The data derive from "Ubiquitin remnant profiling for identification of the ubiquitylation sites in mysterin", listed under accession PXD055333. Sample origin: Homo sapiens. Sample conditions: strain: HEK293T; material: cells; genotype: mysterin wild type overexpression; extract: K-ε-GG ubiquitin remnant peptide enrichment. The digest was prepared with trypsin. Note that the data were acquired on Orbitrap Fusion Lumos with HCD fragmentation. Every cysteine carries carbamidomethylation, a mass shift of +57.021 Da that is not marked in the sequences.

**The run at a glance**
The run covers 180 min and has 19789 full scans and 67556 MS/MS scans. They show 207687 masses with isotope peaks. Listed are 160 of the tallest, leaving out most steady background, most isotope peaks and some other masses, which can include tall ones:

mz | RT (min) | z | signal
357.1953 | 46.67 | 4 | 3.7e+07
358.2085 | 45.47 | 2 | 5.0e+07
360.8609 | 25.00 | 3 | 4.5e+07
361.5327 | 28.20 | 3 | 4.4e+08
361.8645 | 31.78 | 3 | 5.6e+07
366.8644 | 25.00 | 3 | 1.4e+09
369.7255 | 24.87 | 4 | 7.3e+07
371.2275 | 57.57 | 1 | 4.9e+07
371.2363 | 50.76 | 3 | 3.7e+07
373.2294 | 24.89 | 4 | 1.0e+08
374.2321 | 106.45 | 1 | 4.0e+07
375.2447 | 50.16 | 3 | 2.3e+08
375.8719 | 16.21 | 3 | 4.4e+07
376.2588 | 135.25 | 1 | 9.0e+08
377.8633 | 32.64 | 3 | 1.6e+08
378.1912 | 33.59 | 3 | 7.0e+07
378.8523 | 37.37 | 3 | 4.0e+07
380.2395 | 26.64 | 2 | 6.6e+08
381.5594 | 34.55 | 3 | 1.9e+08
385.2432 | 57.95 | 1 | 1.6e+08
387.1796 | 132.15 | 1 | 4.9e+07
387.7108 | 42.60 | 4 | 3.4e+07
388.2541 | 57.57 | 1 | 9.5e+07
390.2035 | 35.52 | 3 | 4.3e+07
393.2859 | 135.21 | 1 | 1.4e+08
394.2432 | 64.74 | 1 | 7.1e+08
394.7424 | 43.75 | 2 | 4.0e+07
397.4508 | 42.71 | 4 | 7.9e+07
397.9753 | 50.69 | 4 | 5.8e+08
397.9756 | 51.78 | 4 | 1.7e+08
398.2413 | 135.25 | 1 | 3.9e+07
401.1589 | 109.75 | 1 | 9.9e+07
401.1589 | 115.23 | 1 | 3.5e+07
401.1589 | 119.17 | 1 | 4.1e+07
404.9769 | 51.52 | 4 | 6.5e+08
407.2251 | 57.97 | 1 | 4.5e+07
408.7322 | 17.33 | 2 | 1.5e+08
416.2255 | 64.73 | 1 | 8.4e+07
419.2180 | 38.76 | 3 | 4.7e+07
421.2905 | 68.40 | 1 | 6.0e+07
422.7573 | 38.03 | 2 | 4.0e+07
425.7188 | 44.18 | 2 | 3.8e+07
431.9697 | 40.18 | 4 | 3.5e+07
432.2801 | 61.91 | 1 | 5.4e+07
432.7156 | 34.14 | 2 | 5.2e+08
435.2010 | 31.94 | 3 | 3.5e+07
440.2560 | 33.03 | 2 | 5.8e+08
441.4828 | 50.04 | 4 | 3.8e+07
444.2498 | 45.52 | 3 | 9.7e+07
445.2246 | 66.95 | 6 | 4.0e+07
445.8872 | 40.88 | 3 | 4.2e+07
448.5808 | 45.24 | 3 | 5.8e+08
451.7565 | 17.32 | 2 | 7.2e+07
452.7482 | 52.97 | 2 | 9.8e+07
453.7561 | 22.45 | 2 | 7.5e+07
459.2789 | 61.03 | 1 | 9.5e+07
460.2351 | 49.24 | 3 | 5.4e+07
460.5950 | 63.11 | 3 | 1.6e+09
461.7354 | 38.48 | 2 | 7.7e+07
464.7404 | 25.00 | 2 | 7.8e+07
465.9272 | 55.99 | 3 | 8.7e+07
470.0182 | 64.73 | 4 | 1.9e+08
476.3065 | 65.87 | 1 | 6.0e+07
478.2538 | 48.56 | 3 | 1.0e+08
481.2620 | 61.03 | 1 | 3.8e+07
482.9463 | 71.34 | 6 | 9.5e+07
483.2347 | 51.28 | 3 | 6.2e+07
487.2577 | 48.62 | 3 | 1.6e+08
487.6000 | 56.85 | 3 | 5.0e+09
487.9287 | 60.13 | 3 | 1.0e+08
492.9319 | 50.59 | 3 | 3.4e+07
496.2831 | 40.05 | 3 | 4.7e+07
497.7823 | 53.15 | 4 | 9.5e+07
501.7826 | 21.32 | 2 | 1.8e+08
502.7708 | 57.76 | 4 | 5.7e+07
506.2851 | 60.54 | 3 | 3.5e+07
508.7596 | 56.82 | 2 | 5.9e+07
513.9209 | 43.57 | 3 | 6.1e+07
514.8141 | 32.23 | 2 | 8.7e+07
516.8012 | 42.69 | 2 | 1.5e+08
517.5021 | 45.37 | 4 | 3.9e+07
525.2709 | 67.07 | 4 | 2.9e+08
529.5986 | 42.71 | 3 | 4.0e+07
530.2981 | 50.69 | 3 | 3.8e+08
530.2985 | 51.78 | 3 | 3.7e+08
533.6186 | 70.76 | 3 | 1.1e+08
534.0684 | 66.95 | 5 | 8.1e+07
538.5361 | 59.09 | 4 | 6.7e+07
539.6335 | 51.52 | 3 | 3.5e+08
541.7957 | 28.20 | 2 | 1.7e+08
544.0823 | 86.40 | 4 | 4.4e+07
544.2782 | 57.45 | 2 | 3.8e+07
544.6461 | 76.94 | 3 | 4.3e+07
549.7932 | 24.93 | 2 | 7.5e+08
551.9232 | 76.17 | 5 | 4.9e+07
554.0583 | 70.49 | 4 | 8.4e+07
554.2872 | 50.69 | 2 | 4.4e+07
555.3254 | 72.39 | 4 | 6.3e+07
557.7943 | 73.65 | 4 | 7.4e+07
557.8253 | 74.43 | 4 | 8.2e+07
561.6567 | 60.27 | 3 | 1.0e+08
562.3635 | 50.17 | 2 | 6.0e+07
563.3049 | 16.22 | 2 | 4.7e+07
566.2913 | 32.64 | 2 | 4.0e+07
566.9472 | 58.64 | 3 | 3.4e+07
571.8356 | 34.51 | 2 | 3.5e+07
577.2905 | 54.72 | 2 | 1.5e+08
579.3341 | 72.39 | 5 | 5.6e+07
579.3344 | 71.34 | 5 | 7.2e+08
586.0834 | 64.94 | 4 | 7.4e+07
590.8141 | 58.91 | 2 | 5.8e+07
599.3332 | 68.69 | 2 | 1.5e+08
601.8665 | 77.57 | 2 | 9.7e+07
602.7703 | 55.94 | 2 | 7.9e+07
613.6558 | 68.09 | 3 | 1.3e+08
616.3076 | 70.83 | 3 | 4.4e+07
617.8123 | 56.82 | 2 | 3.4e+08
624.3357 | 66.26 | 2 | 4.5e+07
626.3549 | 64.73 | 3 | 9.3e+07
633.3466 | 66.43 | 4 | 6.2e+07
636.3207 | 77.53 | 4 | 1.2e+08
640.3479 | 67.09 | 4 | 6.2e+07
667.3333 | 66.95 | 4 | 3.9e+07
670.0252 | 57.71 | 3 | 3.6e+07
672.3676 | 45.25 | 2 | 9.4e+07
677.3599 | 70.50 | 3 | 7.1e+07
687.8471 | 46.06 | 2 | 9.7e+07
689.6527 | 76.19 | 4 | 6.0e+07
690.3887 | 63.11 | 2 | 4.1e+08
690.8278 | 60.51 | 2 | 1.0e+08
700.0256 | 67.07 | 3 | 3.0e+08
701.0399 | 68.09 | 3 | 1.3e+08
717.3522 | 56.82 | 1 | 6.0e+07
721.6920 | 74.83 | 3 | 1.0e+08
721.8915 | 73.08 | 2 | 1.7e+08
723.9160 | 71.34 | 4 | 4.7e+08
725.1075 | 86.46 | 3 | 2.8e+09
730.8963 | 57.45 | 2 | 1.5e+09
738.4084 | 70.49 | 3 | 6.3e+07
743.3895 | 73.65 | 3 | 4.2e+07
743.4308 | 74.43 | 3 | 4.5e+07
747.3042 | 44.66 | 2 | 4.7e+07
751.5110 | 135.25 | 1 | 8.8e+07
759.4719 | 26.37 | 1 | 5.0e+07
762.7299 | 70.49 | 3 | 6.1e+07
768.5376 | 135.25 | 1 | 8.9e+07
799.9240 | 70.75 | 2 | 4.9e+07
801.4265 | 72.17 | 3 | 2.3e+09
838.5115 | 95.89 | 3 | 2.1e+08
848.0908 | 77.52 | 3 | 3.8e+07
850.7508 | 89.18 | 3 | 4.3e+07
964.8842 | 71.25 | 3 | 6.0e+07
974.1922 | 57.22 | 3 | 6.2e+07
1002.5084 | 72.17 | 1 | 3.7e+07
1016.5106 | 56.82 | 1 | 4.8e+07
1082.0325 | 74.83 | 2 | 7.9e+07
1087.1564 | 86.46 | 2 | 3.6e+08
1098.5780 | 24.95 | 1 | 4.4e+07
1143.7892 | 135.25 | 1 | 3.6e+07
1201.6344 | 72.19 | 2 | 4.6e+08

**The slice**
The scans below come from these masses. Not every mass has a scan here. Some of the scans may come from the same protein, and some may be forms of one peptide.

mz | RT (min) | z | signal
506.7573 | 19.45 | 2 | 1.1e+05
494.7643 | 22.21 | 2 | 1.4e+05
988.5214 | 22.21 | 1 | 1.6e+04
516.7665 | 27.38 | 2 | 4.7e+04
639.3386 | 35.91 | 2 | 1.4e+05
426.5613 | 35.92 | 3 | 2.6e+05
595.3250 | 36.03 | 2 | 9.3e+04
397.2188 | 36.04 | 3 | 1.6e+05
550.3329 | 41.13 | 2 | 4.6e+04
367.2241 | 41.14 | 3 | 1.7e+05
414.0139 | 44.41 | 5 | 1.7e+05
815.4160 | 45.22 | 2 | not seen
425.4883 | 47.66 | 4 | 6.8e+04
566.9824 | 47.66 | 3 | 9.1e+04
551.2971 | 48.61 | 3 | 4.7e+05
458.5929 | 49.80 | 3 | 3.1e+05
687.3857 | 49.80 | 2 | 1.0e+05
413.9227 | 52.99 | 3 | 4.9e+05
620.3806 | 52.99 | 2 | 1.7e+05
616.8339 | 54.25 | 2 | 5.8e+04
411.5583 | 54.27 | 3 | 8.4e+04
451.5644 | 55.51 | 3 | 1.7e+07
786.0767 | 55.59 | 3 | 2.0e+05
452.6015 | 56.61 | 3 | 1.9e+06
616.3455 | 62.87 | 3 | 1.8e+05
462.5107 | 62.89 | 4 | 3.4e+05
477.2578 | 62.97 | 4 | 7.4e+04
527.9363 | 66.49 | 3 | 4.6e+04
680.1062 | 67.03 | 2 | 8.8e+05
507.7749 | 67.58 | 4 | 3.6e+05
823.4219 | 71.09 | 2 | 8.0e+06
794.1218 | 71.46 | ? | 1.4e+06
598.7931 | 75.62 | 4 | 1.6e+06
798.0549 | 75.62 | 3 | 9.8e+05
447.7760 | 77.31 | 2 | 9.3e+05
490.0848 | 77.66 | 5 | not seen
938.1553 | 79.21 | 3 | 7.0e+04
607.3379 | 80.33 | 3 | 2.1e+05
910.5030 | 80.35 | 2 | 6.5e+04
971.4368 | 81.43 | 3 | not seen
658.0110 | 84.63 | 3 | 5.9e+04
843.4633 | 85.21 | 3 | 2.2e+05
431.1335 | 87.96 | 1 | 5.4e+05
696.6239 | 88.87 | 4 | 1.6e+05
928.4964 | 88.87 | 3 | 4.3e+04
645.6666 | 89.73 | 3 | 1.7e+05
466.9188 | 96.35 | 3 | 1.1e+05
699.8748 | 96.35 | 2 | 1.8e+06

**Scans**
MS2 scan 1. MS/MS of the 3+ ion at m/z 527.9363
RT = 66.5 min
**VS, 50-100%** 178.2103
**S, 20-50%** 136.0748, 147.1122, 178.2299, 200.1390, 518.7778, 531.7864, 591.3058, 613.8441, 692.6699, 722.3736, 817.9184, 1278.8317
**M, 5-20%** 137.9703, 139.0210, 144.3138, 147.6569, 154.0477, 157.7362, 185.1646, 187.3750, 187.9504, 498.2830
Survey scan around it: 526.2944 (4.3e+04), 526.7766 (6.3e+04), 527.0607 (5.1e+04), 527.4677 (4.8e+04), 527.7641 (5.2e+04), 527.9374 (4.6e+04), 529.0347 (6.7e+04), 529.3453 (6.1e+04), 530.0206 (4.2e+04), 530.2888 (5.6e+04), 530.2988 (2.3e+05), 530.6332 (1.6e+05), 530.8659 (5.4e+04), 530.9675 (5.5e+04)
Ion assignments: nothing assigned
Potential peptides: no confident match

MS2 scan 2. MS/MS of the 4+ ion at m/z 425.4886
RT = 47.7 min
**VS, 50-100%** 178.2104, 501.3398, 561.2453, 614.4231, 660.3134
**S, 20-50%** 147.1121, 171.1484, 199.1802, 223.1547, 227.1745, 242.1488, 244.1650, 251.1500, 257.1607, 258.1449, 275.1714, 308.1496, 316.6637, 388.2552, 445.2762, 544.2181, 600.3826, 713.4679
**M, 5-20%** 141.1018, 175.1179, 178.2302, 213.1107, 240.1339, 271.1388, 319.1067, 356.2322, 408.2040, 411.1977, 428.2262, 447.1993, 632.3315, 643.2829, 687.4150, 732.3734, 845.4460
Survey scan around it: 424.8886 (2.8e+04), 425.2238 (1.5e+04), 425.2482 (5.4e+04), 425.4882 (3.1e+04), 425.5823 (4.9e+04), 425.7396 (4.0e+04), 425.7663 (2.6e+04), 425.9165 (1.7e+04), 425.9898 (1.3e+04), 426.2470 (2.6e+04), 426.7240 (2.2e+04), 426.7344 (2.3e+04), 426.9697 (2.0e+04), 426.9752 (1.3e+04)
Ion assignments:
ion	m/z
y1 +K	147.1121
y2 +P	244.1650
y6	732.3734
y7 +I	845.4460
b4	428.2262
b4-NH3	411.1977
Potential peptides: {"KGQNLAK(gg)ITQQMPK": "55%", "K(gg)GQNLAKITQQMPK": "30%"}
The fragments leave the site open.
Protein: Vigilin (HDLBP, Q00341)

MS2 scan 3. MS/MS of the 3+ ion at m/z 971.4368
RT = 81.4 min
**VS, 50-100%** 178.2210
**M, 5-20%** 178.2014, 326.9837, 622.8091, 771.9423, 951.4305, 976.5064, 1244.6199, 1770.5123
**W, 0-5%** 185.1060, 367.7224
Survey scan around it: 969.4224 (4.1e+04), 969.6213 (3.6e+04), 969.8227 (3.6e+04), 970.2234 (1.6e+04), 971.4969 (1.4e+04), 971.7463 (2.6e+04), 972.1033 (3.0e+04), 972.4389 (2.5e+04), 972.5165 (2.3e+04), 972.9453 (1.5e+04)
Ion assignments:
ion	m/z
y8	951.4305
y11 +PPV	1244.6199
y11^2	622.8091
Potential peptides: {"EEDPYMDTTLK(gg)ACPPVSMDVCALR": "60%"}
Protein: BLOC-2 complex member HPS3 (HPS3, Q969F9), if the peptide is right

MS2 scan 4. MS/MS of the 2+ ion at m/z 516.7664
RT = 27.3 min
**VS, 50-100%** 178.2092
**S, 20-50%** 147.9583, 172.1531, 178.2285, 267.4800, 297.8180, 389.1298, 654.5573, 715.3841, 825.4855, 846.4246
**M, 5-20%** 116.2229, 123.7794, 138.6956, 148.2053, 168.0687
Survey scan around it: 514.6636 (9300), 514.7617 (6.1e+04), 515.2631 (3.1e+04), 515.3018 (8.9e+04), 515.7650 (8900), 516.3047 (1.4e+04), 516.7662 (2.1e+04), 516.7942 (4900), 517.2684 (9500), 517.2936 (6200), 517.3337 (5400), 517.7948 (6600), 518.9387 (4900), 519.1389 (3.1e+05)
Ion assignments:
ion	m/z
y6	715.3841
y7 +M	846.4246
Potential peptides: {"SVMGPK(gg)GSR": "90%"}
Protein: Vigilin (HDLBP, Q00341)

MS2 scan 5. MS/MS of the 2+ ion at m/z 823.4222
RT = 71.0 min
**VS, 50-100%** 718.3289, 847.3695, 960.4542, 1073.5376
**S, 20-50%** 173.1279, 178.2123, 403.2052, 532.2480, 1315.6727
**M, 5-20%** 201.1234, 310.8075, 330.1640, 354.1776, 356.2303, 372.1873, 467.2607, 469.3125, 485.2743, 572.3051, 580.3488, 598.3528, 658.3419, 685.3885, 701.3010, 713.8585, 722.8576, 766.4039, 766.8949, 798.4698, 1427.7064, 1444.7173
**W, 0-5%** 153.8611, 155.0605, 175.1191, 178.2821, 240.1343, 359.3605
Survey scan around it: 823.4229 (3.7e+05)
Ion assignments: nothing assigned
Potential peptides: none found

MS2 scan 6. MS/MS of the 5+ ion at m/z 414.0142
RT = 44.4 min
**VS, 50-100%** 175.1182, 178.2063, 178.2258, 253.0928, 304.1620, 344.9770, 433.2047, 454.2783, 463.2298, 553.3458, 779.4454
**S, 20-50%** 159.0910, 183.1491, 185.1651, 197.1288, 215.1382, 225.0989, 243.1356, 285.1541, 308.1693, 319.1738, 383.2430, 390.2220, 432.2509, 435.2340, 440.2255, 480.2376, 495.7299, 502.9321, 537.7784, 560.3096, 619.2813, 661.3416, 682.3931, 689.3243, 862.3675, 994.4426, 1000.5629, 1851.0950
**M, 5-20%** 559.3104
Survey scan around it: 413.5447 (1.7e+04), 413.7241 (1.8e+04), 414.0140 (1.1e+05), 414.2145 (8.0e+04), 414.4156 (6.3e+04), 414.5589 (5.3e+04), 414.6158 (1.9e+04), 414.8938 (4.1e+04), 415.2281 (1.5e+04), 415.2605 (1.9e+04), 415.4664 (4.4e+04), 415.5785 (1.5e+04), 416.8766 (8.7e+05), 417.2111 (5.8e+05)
Ion assignments:
ion	m/z
y1 +R	175.1182
y2 +E	304.1620
y3 +E	433.2047
y4 +W	619.2813
y6 +DQ	862.3675
y7^2 +K	495.7299
a2	185.1651
imm W	159.0910
Potential peptides: {"VLEQHK(gg)LNKDQWEER": "75%", "VLEQHKLNK(gg)DQWEER": "10%"}
The fragments leave the site open.
Protein: Moesin (MSN, P26038)
Further peaks fit a co-eluting peptide: DHPLPEVAHVK (3+), giving b2 253.0928, y4 454.2783, b4 463.2298, y5 553.3458, b6 689.3243

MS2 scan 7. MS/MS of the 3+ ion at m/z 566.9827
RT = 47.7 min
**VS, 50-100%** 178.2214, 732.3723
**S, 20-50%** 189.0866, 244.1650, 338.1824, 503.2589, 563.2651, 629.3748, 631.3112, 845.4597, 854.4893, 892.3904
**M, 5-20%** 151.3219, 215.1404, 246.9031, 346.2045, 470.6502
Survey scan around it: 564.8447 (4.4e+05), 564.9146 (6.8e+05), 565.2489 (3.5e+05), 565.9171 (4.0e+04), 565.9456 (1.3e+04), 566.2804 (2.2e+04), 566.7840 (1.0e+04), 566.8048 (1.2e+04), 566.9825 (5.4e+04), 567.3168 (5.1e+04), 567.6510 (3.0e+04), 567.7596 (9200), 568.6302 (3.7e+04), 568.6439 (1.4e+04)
Ion assignments:
ion	m/z
y2 +PK	244.1650
y4 +QM	503.2589
y5 +Q	631.3112
y6 +T	732.3723
y7 +I	845.4597
b7	854.4893
int IT	215.1404
Potential peptides: {"KGQNLAK(gg)ITQQMPK": "85%", "K(gg)GQNLAKITQQMPK": "5%"}
The fragments leave the site open.
Protein: Vigilin (HDLBP, Q00341)

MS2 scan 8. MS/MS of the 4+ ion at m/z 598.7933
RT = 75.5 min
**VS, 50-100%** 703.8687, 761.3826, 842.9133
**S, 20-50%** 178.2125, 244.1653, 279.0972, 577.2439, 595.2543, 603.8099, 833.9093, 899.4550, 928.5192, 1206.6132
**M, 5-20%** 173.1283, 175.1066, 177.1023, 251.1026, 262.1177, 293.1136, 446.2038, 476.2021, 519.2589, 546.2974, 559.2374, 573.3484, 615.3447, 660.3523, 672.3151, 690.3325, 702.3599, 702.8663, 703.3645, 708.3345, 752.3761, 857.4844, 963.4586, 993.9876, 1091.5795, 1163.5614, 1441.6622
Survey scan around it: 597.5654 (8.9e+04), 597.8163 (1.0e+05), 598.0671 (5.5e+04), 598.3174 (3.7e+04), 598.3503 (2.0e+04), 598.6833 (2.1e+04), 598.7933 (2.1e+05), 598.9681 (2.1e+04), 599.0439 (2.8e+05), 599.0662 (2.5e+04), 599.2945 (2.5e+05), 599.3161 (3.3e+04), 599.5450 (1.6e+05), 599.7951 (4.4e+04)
Ion assignments:
ion	m/z
y2 +PK	244.1653
y5 +KNE	615.3447
y6 +K(gg)	857.4844
y7 +A	928.5192
y8 +Y	1091.5795
y8^2	546.2974
y9 +D	1206.6132
y9^2	603.8099
y10^2 +L	660.3523
y11^2 +S	703.8687
y12^2 +D	761.3826
y13^2 +Y	842.9133
y14^2 +I	899.4550
b6	595.2543
b7 +I	708.3345
y12-H2O^2	752.3761
y13-H2O^2	833.9093
b5-H2O	446.2038
b6-H2O	577.2439
b7-H2O	690.3325
a2	175.1066
int YD-CO	251.1026
int GFG	262.1177
int YD	279.0972
Potential peptides: {"TTGFGMIYDSLDYAK(gg)KNEPK": "90%", "TTGFGMIYDSLDYAKK(gg)NEPK": "5%"}
The fragments leave the site open.
Protein: Small ribosomal subunit protein eS24 (RPS24, P62847)

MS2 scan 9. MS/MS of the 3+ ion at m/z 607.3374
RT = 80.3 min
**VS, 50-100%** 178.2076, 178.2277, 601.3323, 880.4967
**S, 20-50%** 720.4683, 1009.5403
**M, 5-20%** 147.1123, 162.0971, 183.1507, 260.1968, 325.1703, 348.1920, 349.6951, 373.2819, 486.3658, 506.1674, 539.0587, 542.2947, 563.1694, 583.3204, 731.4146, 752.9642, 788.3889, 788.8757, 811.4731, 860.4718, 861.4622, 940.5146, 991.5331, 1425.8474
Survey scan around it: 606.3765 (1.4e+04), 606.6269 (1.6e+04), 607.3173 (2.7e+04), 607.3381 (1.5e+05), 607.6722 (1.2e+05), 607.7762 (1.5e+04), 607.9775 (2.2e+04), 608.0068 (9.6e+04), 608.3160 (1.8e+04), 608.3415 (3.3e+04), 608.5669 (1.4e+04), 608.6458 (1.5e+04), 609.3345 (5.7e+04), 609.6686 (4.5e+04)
Ion assignments:
ion	m/z
y1 +K	147.1123
y2 +L	260.1968
y3 +L	373.2819
y4 +L	486.3658
y6 +SF	720.4683
y7 +C	880.4967
y8 +E	1009.5403
b5	601.3323
b6^2 +P	349.6951
b7 +L	811.4731
b8 +E	940.5146
y8-H2O	991.5331
b5-H2O	583.3204
int SFL	348.1920
Potential peptides: {"SK(gg)VTAPLECSFLLLK": "99%"}
Protein: Zinc finger TRAF-type-containing protein 1 (ZFTRAF1, P0DTL6)

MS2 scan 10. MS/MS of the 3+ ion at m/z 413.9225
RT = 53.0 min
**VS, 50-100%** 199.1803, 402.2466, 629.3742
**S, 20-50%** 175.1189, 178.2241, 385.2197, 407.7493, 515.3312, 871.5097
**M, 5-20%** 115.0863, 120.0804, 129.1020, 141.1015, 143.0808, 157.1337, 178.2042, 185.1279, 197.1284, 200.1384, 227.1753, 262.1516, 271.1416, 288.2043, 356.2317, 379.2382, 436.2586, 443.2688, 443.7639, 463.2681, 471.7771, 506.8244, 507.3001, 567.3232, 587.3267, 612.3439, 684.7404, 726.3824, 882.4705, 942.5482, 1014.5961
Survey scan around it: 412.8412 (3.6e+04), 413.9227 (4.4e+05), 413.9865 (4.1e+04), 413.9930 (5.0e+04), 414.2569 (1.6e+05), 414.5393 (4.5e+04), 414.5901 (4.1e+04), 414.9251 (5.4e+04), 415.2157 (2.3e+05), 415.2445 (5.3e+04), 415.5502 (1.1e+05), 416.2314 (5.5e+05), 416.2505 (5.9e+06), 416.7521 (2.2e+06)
Ion assignments:
ion	m/z
y1 +R	175.1189
y2 +L	288.2043
y3 +N	402.2466
y4 +I	515.3312
y5 +N	629.3742
y6 +K(gg)	871.5097
y6^2	436.2586
y7 +A	942.5482
y7^2	471.7771
y8^2 +A	507.3001
b2 +LL	227.1753
y3-NH3	385.2197
y5-NH3	612.3439
y7-NH3^2	463.2681
a2	199.1803
int AA-CO	115.0863
int AA	143.0808
int LA-CO	157.1337
int LA	185.1279
Potential peptides: {"LLAAK(gg)NINLR": "99%"}
Protein: Zinc finger TRAF-type-containing protein 1 (ZFTRAF1, P0DTL6)

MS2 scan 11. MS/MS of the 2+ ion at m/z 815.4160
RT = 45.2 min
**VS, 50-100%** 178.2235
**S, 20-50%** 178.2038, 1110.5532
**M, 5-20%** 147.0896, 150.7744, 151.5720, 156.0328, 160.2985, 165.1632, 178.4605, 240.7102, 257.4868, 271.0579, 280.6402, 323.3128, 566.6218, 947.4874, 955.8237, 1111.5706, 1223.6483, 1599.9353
Ion assignments:
ion	m/z
y8	947.4874
y9 +Y	1110.5532
y10 +L	1223.6483
Potential peptides: {"YATALYSAASK(gg)QNK": "45%", "YATALYSAASKQNK(gg)": "15%"}
The fragments leave the site open.
Protein: ATP synthase peripheral stalk subunit OSCP, mitochondrial (ATP5PO, P48047), if the peptide is right

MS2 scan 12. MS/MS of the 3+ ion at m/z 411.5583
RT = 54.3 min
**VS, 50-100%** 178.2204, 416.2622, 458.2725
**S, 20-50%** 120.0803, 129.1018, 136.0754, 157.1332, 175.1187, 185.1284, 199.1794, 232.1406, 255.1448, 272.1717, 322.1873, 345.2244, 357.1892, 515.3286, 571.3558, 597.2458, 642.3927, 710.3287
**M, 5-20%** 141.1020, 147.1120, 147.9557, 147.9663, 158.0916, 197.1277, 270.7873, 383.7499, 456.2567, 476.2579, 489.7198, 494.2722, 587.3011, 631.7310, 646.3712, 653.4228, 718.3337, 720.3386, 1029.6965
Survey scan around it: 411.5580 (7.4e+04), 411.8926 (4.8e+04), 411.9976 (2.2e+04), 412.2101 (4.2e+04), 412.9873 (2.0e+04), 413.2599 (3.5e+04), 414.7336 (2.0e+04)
Ion assignments:
ion	m/z
y1 +R	175.1187
y2 +G	232.1406
y3 +L	345.2244
y4 +A	416.2622
y5 +V	515.3286
y6 +M	646.3712
b2 +NK(gg)	357.1892
b3 +V	456.2567
b4 +M	587.3011
b5 +M	718.3337
y1-NH3	158.0916
Potential peptides: {"NK(gg)VMMVALGR": "99%"}
Protein: mRNA turnover protein 4 homolog (MRTO4, Q9UKD2)

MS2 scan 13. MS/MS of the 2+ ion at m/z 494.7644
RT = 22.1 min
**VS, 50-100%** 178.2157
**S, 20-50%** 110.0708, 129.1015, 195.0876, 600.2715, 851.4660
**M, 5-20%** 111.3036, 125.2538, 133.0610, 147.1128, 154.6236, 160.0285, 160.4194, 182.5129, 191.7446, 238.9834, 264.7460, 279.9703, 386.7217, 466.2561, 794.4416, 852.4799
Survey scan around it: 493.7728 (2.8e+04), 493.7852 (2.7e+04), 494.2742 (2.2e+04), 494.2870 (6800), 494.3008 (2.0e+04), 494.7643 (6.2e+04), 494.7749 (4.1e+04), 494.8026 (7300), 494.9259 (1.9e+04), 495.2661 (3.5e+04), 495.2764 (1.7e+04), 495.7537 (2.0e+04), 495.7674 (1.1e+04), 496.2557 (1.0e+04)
Ion assignments:
ion	m/z
y1 +K	147.1128
y5	794.4416
y6 +G	851.4660
b2 +HG	195.0876
b5 +LYE	600.2715
y1-H2O	129.1015
imm H	110.0708
Potential peptides: {"HGLYEK(gg)K": "98%"}
Protein: Small ribosomal subunit protein eS24 (RPS24, P62847)

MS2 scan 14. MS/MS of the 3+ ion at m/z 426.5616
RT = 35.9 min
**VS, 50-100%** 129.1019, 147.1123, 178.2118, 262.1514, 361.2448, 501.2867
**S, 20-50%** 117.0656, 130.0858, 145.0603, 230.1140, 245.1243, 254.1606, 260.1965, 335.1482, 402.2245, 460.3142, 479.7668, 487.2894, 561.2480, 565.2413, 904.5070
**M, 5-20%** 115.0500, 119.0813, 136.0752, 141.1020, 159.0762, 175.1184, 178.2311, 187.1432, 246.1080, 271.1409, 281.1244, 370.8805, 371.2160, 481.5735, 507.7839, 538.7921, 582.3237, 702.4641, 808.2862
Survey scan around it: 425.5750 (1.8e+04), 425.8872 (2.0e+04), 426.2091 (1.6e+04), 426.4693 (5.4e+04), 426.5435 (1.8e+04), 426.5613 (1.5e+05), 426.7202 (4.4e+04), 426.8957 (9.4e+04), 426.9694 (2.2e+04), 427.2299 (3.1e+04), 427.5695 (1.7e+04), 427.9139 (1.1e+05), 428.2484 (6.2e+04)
Ion assignments:
ion	m/z
y1 +K	147.1123
y2 +L	260.1965
y3 +T	361.2448
y4 +V	460.3142
y7 +SDK(gg)	904.5070
b2 +SG	145.0603
b3 +T	246.1080
y1-H2O	129.1019
y1-NH3	130.0858
y8-H2O^2	507.7839
a2	117.0656
Potential peptides: {"SGTQSDK(gg)VTLK": "99%"}
Protein: Vigilin (HDLBP, Q00341)

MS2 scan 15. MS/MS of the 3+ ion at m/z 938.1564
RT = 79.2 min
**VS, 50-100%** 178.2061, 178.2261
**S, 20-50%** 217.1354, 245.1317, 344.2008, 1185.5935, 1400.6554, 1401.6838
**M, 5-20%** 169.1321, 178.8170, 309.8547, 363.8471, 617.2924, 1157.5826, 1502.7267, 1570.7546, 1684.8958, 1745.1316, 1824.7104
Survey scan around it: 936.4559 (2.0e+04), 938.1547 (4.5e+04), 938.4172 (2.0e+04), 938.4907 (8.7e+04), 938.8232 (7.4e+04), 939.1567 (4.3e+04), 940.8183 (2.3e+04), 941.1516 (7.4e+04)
Ion assignments:
ion	m/z
y10	1185.5935
y12 +NT	1400.6554
y14 +AV	1570.7546
b2 +IM	245.1317
b3 +V	344.2008
a2	217.1354
Potential peptides: {"IMVVGSTINDVLAVNTPK(gg)DAAQQDAK": "45%", "IMVVGSTINDVLAVNTPKDAAQQDAK(gg)": "15%"}
The fragments leave the site open.
Protein: Ubiquitin domain-containing protein UBFD1 (UBFD1, O14562), if the peptide is right

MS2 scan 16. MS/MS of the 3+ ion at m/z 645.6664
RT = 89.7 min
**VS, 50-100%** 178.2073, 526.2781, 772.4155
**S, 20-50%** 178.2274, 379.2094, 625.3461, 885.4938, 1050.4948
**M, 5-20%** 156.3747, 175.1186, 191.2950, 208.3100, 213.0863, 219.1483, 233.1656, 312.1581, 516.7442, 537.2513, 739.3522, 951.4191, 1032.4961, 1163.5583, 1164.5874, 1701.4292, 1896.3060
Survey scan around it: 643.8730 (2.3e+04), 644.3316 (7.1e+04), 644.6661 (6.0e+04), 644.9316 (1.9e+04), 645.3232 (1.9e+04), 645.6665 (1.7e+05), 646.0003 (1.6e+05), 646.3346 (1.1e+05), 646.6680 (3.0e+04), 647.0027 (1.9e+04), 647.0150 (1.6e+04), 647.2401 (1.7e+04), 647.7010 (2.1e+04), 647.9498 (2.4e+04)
Ion assignments:
ion	m/z
y1 +R	175.1186
y3 +GF	379.2094
y4 +F	526.2781
y5 +V	625.3461
y6 +F	772.4155
y7 +I	885.4938
b3 +MYK(gg)	537.2513
b5 +TT	739.3522
b7 +PD	951.4191
b8 +V	1050.4948
b9 +I	1163.5583
b8-H2O	1032.4961
b8-H2O^2	516.7442
int PD	213.0863
int PDV	312.1581
Potential peptides: {"MYK(gg)TTPDVIFVFGFR": "99%"}
Protein: Small ribosomal subunit protein eS24 (RPS24, P62847)

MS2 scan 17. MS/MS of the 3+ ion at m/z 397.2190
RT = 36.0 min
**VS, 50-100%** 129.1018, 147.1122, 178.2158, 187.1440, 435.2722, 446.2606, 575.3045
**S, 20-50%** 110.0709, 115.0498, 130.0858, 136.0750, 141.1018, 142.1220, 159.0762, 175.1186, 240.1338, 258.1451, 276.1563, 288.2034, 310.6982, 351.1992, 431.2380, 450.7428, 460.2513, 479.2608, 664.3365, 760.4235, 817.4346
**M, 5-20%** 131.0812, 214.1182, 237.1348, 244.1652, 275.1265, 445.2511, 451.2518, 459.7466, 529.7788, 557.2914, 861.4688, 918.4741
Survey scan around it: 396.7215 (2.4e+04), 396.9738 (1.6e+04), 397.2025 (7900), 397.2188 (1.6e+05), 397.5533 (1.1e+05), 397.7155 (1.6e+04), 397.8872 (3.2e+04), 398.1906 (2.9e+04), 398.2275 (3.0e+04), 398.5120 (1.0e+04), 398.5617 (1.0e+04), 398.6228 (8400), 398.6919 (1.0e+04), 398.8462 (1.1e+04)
Ion assignments:
ion	m/z
y1 +K	147.1122
y2 +E	276.1563
y4 +GI	446.2606
y5 +E	575.3045
y6 +K(gg)	817.4346
y7 +T	918.4741
y7^2	459.7466
y1-H2O	129.1018
y1-NH3	130.0858
y2-H2O	258.1451
y5-H2O	557.2914
y7-H2O^2	450.7428
y8-H2O^2	479.2608
y9-H2O^2	529.7788
a2	187.1440
a3	244.1652
int TG-CO	131.0812
int TG	159.0762
Potential peptides: {"ITGTK(gg)EGIEK": "99%"}
Protein: Vigilin (HDLBP, Q00341)

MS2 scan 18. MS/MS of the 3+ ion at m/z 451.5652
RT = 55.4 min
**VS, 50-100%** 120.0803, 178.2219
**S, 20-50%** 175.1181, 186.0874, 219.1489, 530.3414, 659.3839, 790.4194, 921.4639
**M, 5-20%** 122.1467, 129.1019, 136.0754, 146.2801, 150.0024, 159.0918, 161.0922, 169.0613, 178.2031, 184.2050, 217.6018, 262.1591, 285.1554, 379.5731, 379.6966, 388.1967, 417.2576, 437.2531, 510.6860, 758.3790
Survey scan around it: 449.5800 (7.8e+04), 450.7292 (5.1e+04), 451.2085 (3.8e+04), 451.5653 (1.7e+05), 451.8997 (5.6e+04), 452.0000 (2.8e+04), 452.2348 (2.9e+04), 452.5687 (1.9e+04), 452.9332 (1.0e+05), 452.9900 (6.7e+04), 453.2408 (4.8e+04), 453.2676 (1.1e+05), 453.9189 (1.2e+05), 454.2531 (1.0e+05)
Ion assignments:
ion	m/z
y1 +R	175.1181
y2 +K(gg)	417.2576
y3 +I	530.3414
y4 +E	659.3839
y5 +M	790.4194
y6 +M	921.4639
a2	219.1489
int GQ	186.0874
int VGQ	285.1554
imm F	120.0803
Potential peptides: {"FVGQMMEIK(gg)R": "99%"}
Protein: Protein BEX4 (BEX4, Q9NWD9)

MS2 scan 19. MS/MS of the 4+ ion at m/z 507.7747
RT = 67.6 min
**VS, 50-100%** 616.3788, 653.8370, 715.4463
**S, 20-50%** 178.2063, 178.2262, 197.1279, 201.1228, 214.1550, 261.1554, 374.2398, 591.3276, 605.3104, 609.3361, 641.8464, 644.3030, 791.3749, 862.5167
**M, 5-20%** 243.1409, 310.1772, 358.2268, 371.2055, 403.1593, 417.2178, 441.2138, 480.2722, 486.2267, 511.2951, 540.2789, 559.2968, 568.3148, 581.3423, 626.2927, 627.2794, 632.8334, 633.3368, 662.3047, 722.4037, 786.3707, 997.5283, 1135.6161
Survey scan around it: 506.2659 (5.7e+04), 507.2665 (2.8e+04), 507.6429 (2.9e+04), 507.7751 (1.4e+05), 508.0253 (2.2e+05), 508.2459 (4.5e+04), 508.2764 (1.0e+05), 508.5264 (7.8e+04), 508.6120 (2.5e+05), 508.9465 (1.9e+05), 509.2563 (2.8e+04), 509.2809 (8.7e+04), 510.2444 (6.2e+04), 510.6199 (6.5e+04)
Ion assignments:
ion	m/z
y2 +YK	310.1772
y3 +M	441.2138
y9^2	605.3104
y10^2 +P	653.8370
b6	609.3361
b6-H2O	591.3276
a6	581.3423
Potential peptides: {"IHSITGLPPAMQK(gg)VMYK": "75%", "IHSITGLPPAMQKVMYK(gg)": "15%"}
The fragments leave the site open.
Protein: Ubiquitin domain-containing protein UBFD1 (UBFD1, O14562)

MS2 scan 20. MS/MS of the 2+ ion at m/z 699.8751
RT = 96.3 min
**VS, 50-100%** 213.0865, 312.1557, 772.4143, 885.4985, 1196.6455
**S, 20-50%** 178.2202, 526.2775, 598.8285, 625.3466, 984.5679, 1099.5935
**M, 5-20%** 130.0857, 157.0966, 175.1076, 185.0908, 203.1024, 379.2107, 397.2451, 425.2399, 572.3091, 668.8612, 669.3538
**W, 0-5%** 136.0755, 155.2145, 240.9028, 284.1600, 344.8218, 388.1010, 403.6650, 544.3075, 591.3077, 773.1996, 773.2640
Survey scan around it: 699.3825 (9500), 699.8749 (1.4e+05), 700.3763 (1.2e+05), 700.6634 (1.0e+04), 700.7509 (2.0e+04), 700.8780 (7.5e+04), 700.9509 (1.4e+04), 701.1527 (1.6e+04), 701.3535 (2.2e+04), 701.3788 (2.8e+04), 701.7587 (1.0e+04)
Against scan 16, the neutral mass is about 536.24 Da lighter. Recurring here: scan 16's y3, y4, y5, y6 and y7.
Ion assignments:
ion	m/z
y3 +GFR	379.2107
y4 +F	526.2775
y5 +V	625.3466
y6 +F	772.4143
y7 +I	885.4985
y8 +V	984.5679
y9 +D	1099.5935
y10 +P	1196.6455
y10^2	598.8285
b2 +TT	203.1024
b2-H2O	185.0908
a2	175.1076
int PD	213.0865
int PDV	312.1557
int PDVI	425.2399
int PDVIF	572.3091
Potential peptides: {"TTPDVIFVFGFR": "99%"}
Protein: Small ribosomal subunit protein eS24 (RPS24, P62847)

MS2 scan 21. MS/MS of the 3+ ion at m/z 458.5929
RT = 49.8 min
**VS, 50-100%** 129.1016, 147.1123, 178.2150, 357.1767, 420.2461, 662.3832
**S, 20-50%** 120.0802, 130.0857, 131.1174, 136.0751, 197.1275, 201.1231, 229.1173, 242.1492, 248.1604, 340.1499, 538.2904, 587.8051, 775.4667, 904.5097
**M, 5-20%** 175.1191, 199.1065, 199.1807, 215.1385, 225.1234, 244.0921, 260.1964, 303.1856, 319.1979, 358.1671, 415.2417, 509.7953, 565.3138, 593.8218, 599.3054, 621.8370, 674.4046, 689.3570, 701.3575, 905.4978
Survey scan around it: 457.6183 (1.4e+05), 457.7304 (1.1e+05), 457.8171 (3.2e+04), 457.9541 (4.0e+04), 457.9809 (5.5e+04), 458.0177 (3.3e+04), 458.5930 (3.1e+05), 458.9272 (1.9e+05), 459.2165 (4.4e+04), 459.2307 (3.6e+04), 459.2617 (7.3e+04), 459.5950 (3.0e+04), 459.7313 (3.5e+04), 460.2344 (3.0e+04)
Ion assignments:
ion	m/z
y1 +K	147.1123
y2 +T	248.1604
y3 +A	319.1979
y4 +T	420.2461
y5 +K(gg)	662.3832
y6 +L	775.4667
y7 +E	904.5097
b2 +LQ	242.1492
b3 +D	357.1767
b5 +LE	599.3054
y1-H2O	129.1016
y1-NH3	130.0857
y10-H2O^2	621.8370
b2-NH3	225.1234
b3-NH3	340.1499
int DL-CO	201.1231
int DL	229.1173
int QD	244.0921
Potential peptides: {"LQDLELK(gg)TATK": "99%"}
Protein: Vigilin (HDLBP, Q00341)

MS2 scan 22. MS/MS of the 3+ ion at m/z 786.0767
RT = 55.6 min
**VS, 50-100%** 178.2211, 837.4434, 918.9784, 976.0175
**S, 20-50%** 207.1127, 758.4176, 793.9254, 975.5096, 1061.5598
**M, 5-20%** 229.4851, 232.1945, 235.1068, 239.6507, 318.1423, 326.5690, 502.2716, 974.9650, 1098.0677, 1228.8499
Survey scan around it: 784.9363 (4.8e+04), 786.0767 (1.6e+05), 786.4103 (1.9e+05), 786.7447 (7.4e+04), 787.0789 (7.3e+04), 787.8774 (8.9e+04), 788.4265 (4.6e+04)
Ion assignments:
ion	m/z
y12^2	758.4176
y13^2 +A	793.9254
y14^2 +S	837.4434
y15^2 +Y	918.9784
y16^2 +L	975.5096
y18^2 +TA	1061.5598
b2 +YA	235.1068
b3-H2O	318.1423
b5-H2O	502.2716
a2	207.1127
y16^2+i	976.0175
Potential peptides: {"YATALYSAASKQNKLEQVEK(gg)": "40%", "YATALYSAASK(gg)QNKLEQVEK": "30%", "YATALYSAASKQNK(gg)LEQVEK": "20%"}
The fragments leave the site open.
Protein: ATP synthase peripheral stalk subunit OSCP, mitochondrial (ATP5PO, P48047)

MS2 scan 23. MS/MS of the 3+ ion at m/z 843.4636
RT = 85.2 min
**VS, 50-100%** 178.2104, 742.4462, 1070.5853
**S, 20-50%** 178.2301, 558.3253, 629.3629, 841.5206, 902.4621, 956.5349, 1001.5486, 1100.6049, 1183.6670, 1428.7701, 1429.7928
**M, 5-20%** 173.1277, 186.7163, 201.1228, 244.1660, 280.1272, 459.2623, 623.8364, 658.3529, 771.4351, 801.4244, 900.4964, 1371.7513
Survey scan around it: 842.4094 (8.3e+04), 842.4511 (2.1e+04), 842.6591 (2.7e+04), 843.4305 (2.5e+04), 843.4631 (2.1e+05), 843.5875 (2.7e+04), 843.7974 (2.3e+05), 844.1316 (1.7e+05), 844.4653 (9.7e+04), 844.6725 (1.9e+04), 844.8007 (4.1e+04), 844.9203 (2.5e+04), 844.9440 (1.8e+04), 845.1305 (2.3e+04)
Ion assignments:
ion	m/z
y2 +PK	244.1660
y4 +NT	459.2623
y5 +V	558.3253
y6 +A	629.3629
y7 +L	742.4462
y8 +V	841.5206
y9 +D	956.5349
y10 +N	1070.5853
y11 +I	1183.6670
y13 +ST	1371.7513
y14 +G	1428.7701
b2 +VT	201.1228
b6	658.3529
b7 +I	771.4351
b9 +MV	1001.5486
b10 +V	1100.6049
a2	173.1277
Potential peptides: {"VTSGAK(gg)IMVVGSTINDVLAVNTPK": "99%"}
Protein: Ubiquitin domain-containing protein UBFD1 (UBFD1, O14562)

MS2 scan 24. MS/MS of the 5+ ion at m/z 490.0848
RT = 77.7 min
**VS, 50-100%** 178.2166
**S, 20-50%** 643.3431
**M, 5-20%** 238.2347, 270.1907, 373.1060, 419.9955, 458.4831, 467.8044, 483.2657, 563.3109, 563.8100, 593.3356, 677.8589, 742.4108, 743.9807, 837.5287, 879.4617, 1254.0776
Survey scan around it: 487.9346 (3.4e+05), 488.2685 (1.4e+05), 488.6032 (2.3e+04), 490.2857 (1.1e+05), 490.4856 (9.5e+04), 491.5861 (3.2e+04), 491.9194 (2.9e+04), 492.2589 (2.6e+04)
Ion assignments:
ion	m/z
y5	643.3431
y6 +V	742.4108
y7 +H	879.4617
y9^2 +VF	563.3109
y11^2 +TQ	677.8589
b2 +IR	270.1907
y9^2+i	563.8100
Potential peptides: {"IRPIK(gg)ASVITQVFHVPLEER": "90%"}
Protein: Vigilin (HDLBP, Q00341)

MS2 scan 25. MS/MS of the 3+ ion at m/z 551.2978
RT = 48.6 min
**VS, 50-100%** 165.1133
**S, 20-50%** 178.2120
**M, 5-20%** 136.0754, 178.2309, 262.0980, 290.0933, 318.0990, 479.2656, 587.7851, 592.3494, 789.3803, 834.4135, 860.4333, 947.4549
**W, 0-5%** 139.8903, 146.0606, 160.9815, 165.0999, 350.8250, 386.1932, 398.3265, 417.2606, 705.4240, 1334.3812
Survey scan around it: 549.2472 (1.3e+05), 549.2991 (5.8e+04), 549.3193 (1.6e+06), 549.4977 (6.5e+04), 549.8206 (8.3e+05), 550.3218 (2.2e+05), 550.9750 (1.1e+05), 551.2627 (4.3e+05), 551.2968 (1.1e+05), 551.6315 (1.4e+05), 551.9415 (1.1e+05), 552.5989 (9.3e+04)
Ion assignments:
ion	m/z
y2 +K(gg)R	417.2606
y5 +EQD	789.3803
y6 +A	860.4333
y7 +S	947.4549
b4	479.2656
b5 +L	592.3494
b6 +I	705.4240
y5-H2O^2	386.1932
Potential peptides: {"HEVLLISAEQDK(gg)R": "99%"}
Protein: Vigilin (HDLBP, Q00341)

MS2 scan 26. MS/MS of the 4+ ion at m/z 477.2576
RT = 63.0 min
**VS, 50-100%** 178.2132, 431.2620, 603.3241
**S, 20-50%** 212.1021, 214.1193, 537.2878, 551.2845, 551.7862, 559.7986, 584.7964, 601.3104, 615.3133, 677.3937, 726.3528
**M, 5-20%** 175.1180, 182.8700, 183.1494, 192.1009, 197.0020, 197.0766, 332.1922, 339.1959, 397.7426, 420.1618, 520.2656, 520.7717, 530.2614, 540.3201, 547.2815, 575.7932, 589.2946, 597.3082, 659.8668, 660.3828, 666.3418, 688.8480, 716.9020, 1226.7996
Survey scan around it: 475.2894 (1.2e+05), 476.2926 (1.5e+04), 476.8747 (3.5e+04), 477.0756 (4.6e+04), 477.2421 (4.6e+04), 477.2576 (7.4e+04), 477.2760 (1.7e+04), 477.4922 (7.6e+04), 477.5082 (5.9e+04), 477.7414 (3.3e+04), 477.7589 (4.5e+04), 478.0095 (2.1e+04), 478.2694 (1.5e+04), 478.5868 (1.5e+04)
Ion assignments:
ion	m/z
y3 +GQK	332.1922
y4 +V	431.2620
b6^2	339.1959
b9^2 +YNF	551.2845
b10^2 +Q	615.3133
b11^2 +F	688.8480
b9^2+i	551.7862
Potential peptides: {"RAQLAHYNFQFVVGQK": "90%"}
Protein: Threonine--tRNA ligase, mitochondrial (TARS2, Q9BW92)

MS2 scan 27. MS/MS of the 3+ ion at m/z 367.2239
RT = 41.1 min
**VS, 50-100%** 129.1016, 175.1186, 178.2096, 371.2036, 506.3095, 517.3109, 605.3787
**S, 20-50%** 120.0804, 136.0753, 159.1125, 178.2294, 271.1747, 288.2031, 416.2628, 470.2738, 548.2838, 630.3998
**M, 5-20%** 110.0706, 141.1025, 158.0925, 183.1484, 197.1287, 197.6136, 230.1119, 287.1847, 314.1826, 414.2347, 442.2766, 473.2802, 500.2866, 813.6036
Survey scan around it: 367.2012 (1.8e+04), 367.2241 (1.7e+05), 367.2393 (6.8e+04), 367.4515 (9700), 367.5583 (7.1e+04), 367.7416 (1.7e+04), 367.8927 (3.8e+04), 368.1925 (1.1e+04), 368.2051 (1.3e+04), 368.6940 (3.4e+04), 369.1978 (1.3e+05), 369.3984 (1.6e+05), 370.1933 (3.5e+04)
Ion assignments:
ion	m/z
y1 +R	175.1186
y2 +I	288.2031
y3 +Q	416.2628
y4 +T	517.3109
y5 +I	630.3998
b3 +K(gg)GA	371.2036
b4 +V	470.2738
y1-NH3	158.0925
y2-NH3	271.1747
y4-NH3	500.2866
a4	442.2766
Potential peptides: {"K(gg)GAVITQIR": "99%"}
Protein: Vigilin (HDLBP, Q00341)

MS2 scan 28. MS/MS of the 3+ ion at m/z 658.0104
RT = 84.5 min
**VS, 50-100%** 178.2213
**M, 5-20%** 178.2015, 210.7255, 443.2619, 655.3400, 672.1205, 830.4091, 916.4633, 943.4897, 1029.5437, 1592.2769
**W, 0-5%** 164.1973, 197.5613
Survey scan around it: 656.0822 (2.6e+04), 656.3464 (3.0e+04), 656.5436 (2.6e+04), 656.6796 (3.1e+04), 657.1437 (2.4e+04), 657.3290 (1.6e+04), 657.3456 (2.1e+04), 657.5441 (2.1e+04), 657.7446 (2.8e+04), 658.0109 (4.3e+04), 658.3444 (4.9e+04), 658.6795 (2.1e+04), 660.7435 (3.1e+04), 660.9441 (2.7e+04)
Ion assignments:
ion	m/z
y4	443.2619
y6 +PD	655.3400
y8 +NF	916.4633
y9 +I	1029.5437
b6	830.4091
b7 +I	943.4897
Potential peptides: {"DK(gg)FPEVIINFPDPAQK": "90%"}
Protein: Vigilin (HDLBP, Q00341)

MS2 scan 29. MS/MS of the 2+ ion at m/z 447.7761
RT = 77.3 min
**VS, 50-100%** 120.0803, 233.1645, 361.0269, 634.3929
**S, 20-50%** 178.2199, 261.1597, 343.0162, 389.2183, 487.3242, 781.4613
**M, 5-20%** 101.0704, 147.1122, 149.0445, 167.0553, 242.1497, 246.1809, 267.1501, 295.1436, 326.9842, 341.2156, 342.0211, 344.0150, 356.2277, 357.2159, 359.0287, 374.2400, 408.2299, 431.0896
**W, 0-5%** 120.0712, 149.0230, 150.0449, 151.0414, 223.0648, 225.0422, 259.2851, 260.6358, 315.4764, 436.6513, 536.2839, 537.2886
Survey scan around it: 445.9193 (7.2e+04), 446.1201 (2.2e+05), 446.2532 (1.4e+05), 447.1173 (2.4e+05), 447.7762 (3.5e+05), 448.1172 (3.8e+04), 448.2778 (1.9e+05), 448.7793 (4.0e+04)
Ion assignments:
ion	m/z
y1 +K	147.1122
y2 +V	246.1809
y3 +Q	374.2400
y4 +L	487.3242
y5 +F	634.3929
y6 +F	781.4613
b2 +LF	261.1597
b3 +F	408.2299
y3-H2O	356.2277
y3-NH3	357.2159
a2	233.1645
int LQ	242.1497
int FF-CO	267.1501
int FF	295.1436
int LQV	341.2156
int FLQ	389.2183
int FFLQ	536.2839
imm Q	101.0704
imm F	120.0803
Potential peptides: {"LFFLQVK": "95%"}
Protein: Moesin (MSN, P26038) (or a close relative)

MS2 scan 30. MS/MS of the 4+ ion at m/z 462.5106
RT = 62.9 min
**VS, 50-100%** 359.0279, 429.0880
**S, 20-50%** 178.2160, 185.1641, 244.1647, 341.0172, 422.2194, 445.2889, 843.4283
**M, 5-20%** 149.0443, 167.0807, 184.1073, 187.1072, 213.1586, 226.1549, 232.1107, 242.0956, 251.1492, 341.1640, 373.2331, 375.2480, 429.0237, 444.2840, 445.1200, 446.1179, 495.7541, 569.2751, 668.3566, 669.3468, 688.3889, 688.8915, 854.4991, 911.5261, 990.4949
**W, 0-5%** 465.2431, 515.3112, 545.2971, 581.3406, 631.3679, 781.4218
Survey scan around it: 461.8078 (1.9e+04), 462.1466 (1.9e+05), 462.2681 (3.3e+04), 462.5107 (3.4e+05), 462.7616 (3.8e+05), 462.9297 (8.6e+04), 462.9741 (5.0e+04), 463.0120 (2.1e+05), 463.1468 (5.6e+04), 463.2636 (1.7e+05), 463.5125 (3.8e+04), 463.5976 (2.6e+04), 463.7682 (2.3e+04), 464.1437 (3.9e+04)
Ion assignments:
ion	m/z
y2 +PK	244.1647
y4 +TV	444.2840
y5 +A	515.3112
y8 +PGK(gg)	911.5261
y10^2 +LH	581.3406
y12^2 +DV	688.3889
y2-H2O	226.1549
b2-H2O	242.0956
b3-H2O	341.1640
b5-H2O	569.2751
b7-H2O	781.4218
a2	232.1107
int DVLH	465.2431
y12^2+i	688.8915
Potential peptides: {"QMVIDVLHPGK(gg)ATVPK": "90%"}
Protein: Small ribosomal subunit protein eS24 (RPS24, P62847)

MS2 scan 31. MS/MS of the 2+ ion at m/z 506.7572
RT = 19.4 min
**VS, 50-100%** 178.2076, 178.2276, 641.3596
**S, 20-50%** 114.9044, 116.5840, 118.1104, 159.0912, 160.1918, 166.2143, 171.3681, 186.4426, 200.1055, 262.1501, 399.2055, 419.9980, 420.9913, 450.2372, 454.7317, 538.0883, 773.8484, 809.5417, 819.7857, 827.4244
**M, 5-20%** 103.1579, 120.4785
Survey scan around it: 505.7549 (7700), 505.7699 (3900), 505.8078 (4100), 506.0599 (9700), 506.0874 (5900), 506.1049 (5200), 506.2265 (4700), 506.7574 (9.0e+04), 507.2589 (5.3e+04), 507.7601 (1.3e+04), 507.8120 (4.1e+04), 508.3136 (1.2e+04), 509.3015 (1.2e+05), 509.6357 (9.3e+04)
Ion assignments:
ion	m/z
y2 +SR	262.1501
y3 +H	399.2055
y4 +K(gg)	641.3596
y5 +W	827.4244
imm W	159.0912
Potential peptides: {"NAWK(gg)HSR": "99%"}
Protein: mRNA turnover protein 4 homolog (MRTO4, Q9UKD2)

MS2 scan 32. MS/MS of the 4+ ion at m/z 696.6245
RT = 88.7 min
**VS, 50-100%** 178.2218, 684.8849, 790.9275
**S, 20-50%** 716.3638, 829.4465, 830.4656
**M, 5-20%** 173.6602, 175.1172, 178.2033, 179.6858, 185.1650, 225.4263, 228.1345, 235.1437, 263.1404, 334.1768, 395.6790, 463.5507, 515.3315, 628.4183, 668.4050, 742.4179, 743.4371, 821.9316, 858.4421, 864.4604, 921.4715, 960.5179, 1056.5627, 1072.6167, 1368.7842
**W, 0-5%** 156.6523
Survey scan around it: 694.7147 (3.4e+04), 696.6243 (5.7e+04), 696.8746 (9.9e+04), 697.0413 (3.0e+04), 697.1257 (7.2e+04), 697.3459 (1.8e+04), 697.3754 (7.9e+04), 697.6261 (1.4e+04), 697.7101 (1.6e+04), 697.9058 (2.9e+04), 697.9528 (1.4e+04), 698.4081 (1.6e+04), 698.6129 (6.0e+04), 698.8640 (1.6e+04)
Ion assignments:
ion	m/z
y1 +R	175.1172
y4 +VQL	515.3315
y5 +I	628.4183
y6 +D	743.4371
y7 +S	830.4656
y8 +K(gg)	1072.6167
y11 +PAQ	1368.7842
y11^2	684.8849
y13^2 +PD	790.9275
y14^2 +F	864.4604
y15^2 +N	921.4715
b6	716.3638
b7 +I	829.4465
b9 +IN	1056.5627
int IN	228.1345
Potential peptides: {"DKFPEVIINFPDPAQK(gg)SDIVQLR": "99%"}
Protein: Vigilin (HDLBP, Q00341)

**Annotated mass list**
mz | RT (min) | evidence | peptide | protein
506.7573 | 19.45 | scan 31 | NAWK(gg)HSR | MRTO4
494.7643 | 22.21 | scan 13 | HGLYEK(gg)K | RPS24
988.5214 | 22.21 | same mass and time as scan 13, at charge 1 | HGLYEK(gg)K | RPS24
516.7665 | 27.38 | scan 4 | SVMGPK(gg)GSR | HDLBP
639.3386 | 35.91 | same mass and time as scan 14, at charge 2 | SGTQSDK(gg)VTLK | HDLBP
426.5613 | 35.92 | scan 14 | SGTQSDK(gg)VTLK | HDLBP
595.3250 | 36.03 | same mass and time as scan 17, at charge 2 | ITGTK(gg)EGIEK | HDLBP
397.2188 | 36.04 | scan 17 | ITGTK(gg)EGIEK | HDLBP
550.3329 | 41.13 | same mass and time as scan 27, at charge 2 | K(gg)GAVITQIR | HDLBP
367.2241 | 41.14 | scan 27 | K(gg)GAVITQIR | HDLBP
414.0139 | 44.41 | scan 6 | VLEQHK(gg)LNKDQWEER (site uncertain) | MSN
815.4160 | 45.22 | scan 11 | YATALYSAASK(gg)QNK (only a guess) | ATP5PO, if the peptide is right
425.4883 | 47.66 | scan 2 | KGQNLAK(gg)ITQQMPK (site uncertain) | HDLBP
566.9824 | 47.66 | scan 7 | KGQNLAK(gg)ITQQMPK (site uncertain) | HDLBP
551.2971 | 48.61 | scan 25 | HEVLLISAEQDK(gg)R | HDLBP
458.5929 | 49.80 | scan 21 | LQDLELK(gg)TATK | HDLBP
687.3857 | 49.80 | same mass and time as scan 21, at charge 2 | LQDLELK(gg)TATK | HDLBP
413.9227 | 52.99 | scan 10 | LLAAK(gg)NINLR | ZFTRAF1
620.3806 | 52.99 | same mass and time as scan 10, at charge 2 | LLAAK(gg)NINLR | ZFTRAF1
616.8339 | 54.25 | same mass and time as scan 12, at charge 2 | NK(gg)VMMVALGR | MRTO4
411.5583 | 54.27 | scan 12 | NK(gg)VMMVALGR | MRTO4
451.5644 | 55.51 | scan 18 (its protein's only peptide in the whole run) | FVGQMMEIK(gg)R | BEX4 (rests on one peptide)
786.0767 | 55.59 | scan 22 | YATALYSAASKQNKLEQVEK(gg) (site uncertain) | ATP5PO
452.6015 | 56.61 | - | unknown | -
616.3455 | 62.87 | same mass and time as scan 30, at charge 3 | QMVIDVLHPGK(gg)ATVPK | RPS24
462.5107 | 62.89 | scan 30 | QMVIDVLHPGK(gg)ATVPK | RPS24
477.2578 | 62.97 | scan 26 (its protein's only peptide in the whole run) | RAQLAHYNFQFVVGQK | TARS2 (rests on one peptide)
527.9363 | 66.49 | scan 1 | unknown | -
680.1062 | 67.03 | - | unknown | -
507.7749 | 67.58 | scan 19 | IHSITGLPPAMQK(gg)VMYK (site uncertain) | UBFD1
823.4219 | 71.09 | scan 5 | unknown | -
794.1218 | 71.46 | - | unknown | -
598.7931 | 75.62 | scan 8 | TTGFGMIYDSLDYAK(gg)KNEPK (site uncertain) | RPS24
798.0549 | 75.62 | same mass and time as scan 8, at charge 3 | TTGFGMIYDSLDYAK(gg)KNEPK (site uncertain) | RPS24
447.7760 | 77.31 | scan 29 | LFFLQVK | MSN (or a close relative)
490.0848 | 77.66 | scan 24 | IRPIK(gg)ASVITQVFHVPLEER | HDLBP
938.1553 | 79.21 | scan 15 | IMVVGSTINDVLAVNTPK(gg)DAAQQDAK (only a guess) | UBFD1, if the peptide is right
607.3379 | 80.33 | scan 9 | SK(gg)VTAPLECSFLLLK | ZFTRAF1
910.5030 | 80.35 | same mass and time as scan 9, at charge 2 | SK(gg)VTAPLECSFLLLK | ZFTRAF1
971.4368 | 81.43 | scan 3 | EEDPYMDTTLK(gg)ACPPVSMDVCALR (uncertain) | HPS3, if the peptide is right
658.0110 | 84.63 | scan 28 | DK(gg)FPEVIINFPDPAQK | HDLBP
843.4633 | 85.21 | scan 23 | VTSGAK(gg)IMVVGSTINDVLAVNTPK | UBFD1
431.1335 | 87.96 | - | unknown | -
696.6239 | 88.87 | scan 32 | DKFPEVIINFPDPAQK(gg)SDIVQLR | HDLBP
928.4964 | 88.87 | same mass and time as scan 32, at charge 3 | DKFPEVIINFPDPAQK(gg)SDIVQLR | HDLBP
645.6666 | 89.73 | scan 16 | MYK(gg)TTPDVIFVFGFR | RPS24
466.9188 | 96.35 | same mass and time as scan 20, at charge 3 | TTPDVIFVFGFR | RPS24
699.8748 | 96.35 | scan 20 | TTPDVIFVFGFR | RPS24

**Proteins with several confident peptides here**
- Scans 2, 4, 7, 14, 17, 21, 24, 25, 27, 28 and 32: 10 peptides of Vigilin (HDLBP, Q00341). These scans cover residues 68-87, 173-183, 198-207, 210-222, 383-396, 535-557, 840-850, 887-895 and 1071-1079 of its 1268 residues.
- Scans 6 and 29: 2 peptides of Moesin (MSN, P26038). These scans cover residues 101-107 and 157-171 of its 577 residues. 1 of the peptides could also come from a close relative.
- Scans 8, 13, 16, 20 and 30: 5 peptides of Small ribosomal subunit protein eS24 (RPS24, P62847). These scans cover residues 22-37, 47-61, 69-88 and 94-100 of its 133 residues.
- Scans 9 and 10: 2 peptides of Zinc finger TRAF-type-containing protein 1 (ZFTRAF1, P0DTL6). These scans cover residues 333-347 and 387-396 of its 404 residues.
- Scans 12 and 31: 2 peptides of mRNA turnover protein 4 homolog (MRTO4, Q9UKD2). These scans cover residues 58-64 and 70-79 of its 239 residues.
- Scans 19 and 23: 2 peptides of Ubiquitin domain-containing protein UBFD1 (UBFD1, O14562). These scans cover residues 114-130 and 144-167 of its 309 residues. Scan 15 may belong here too.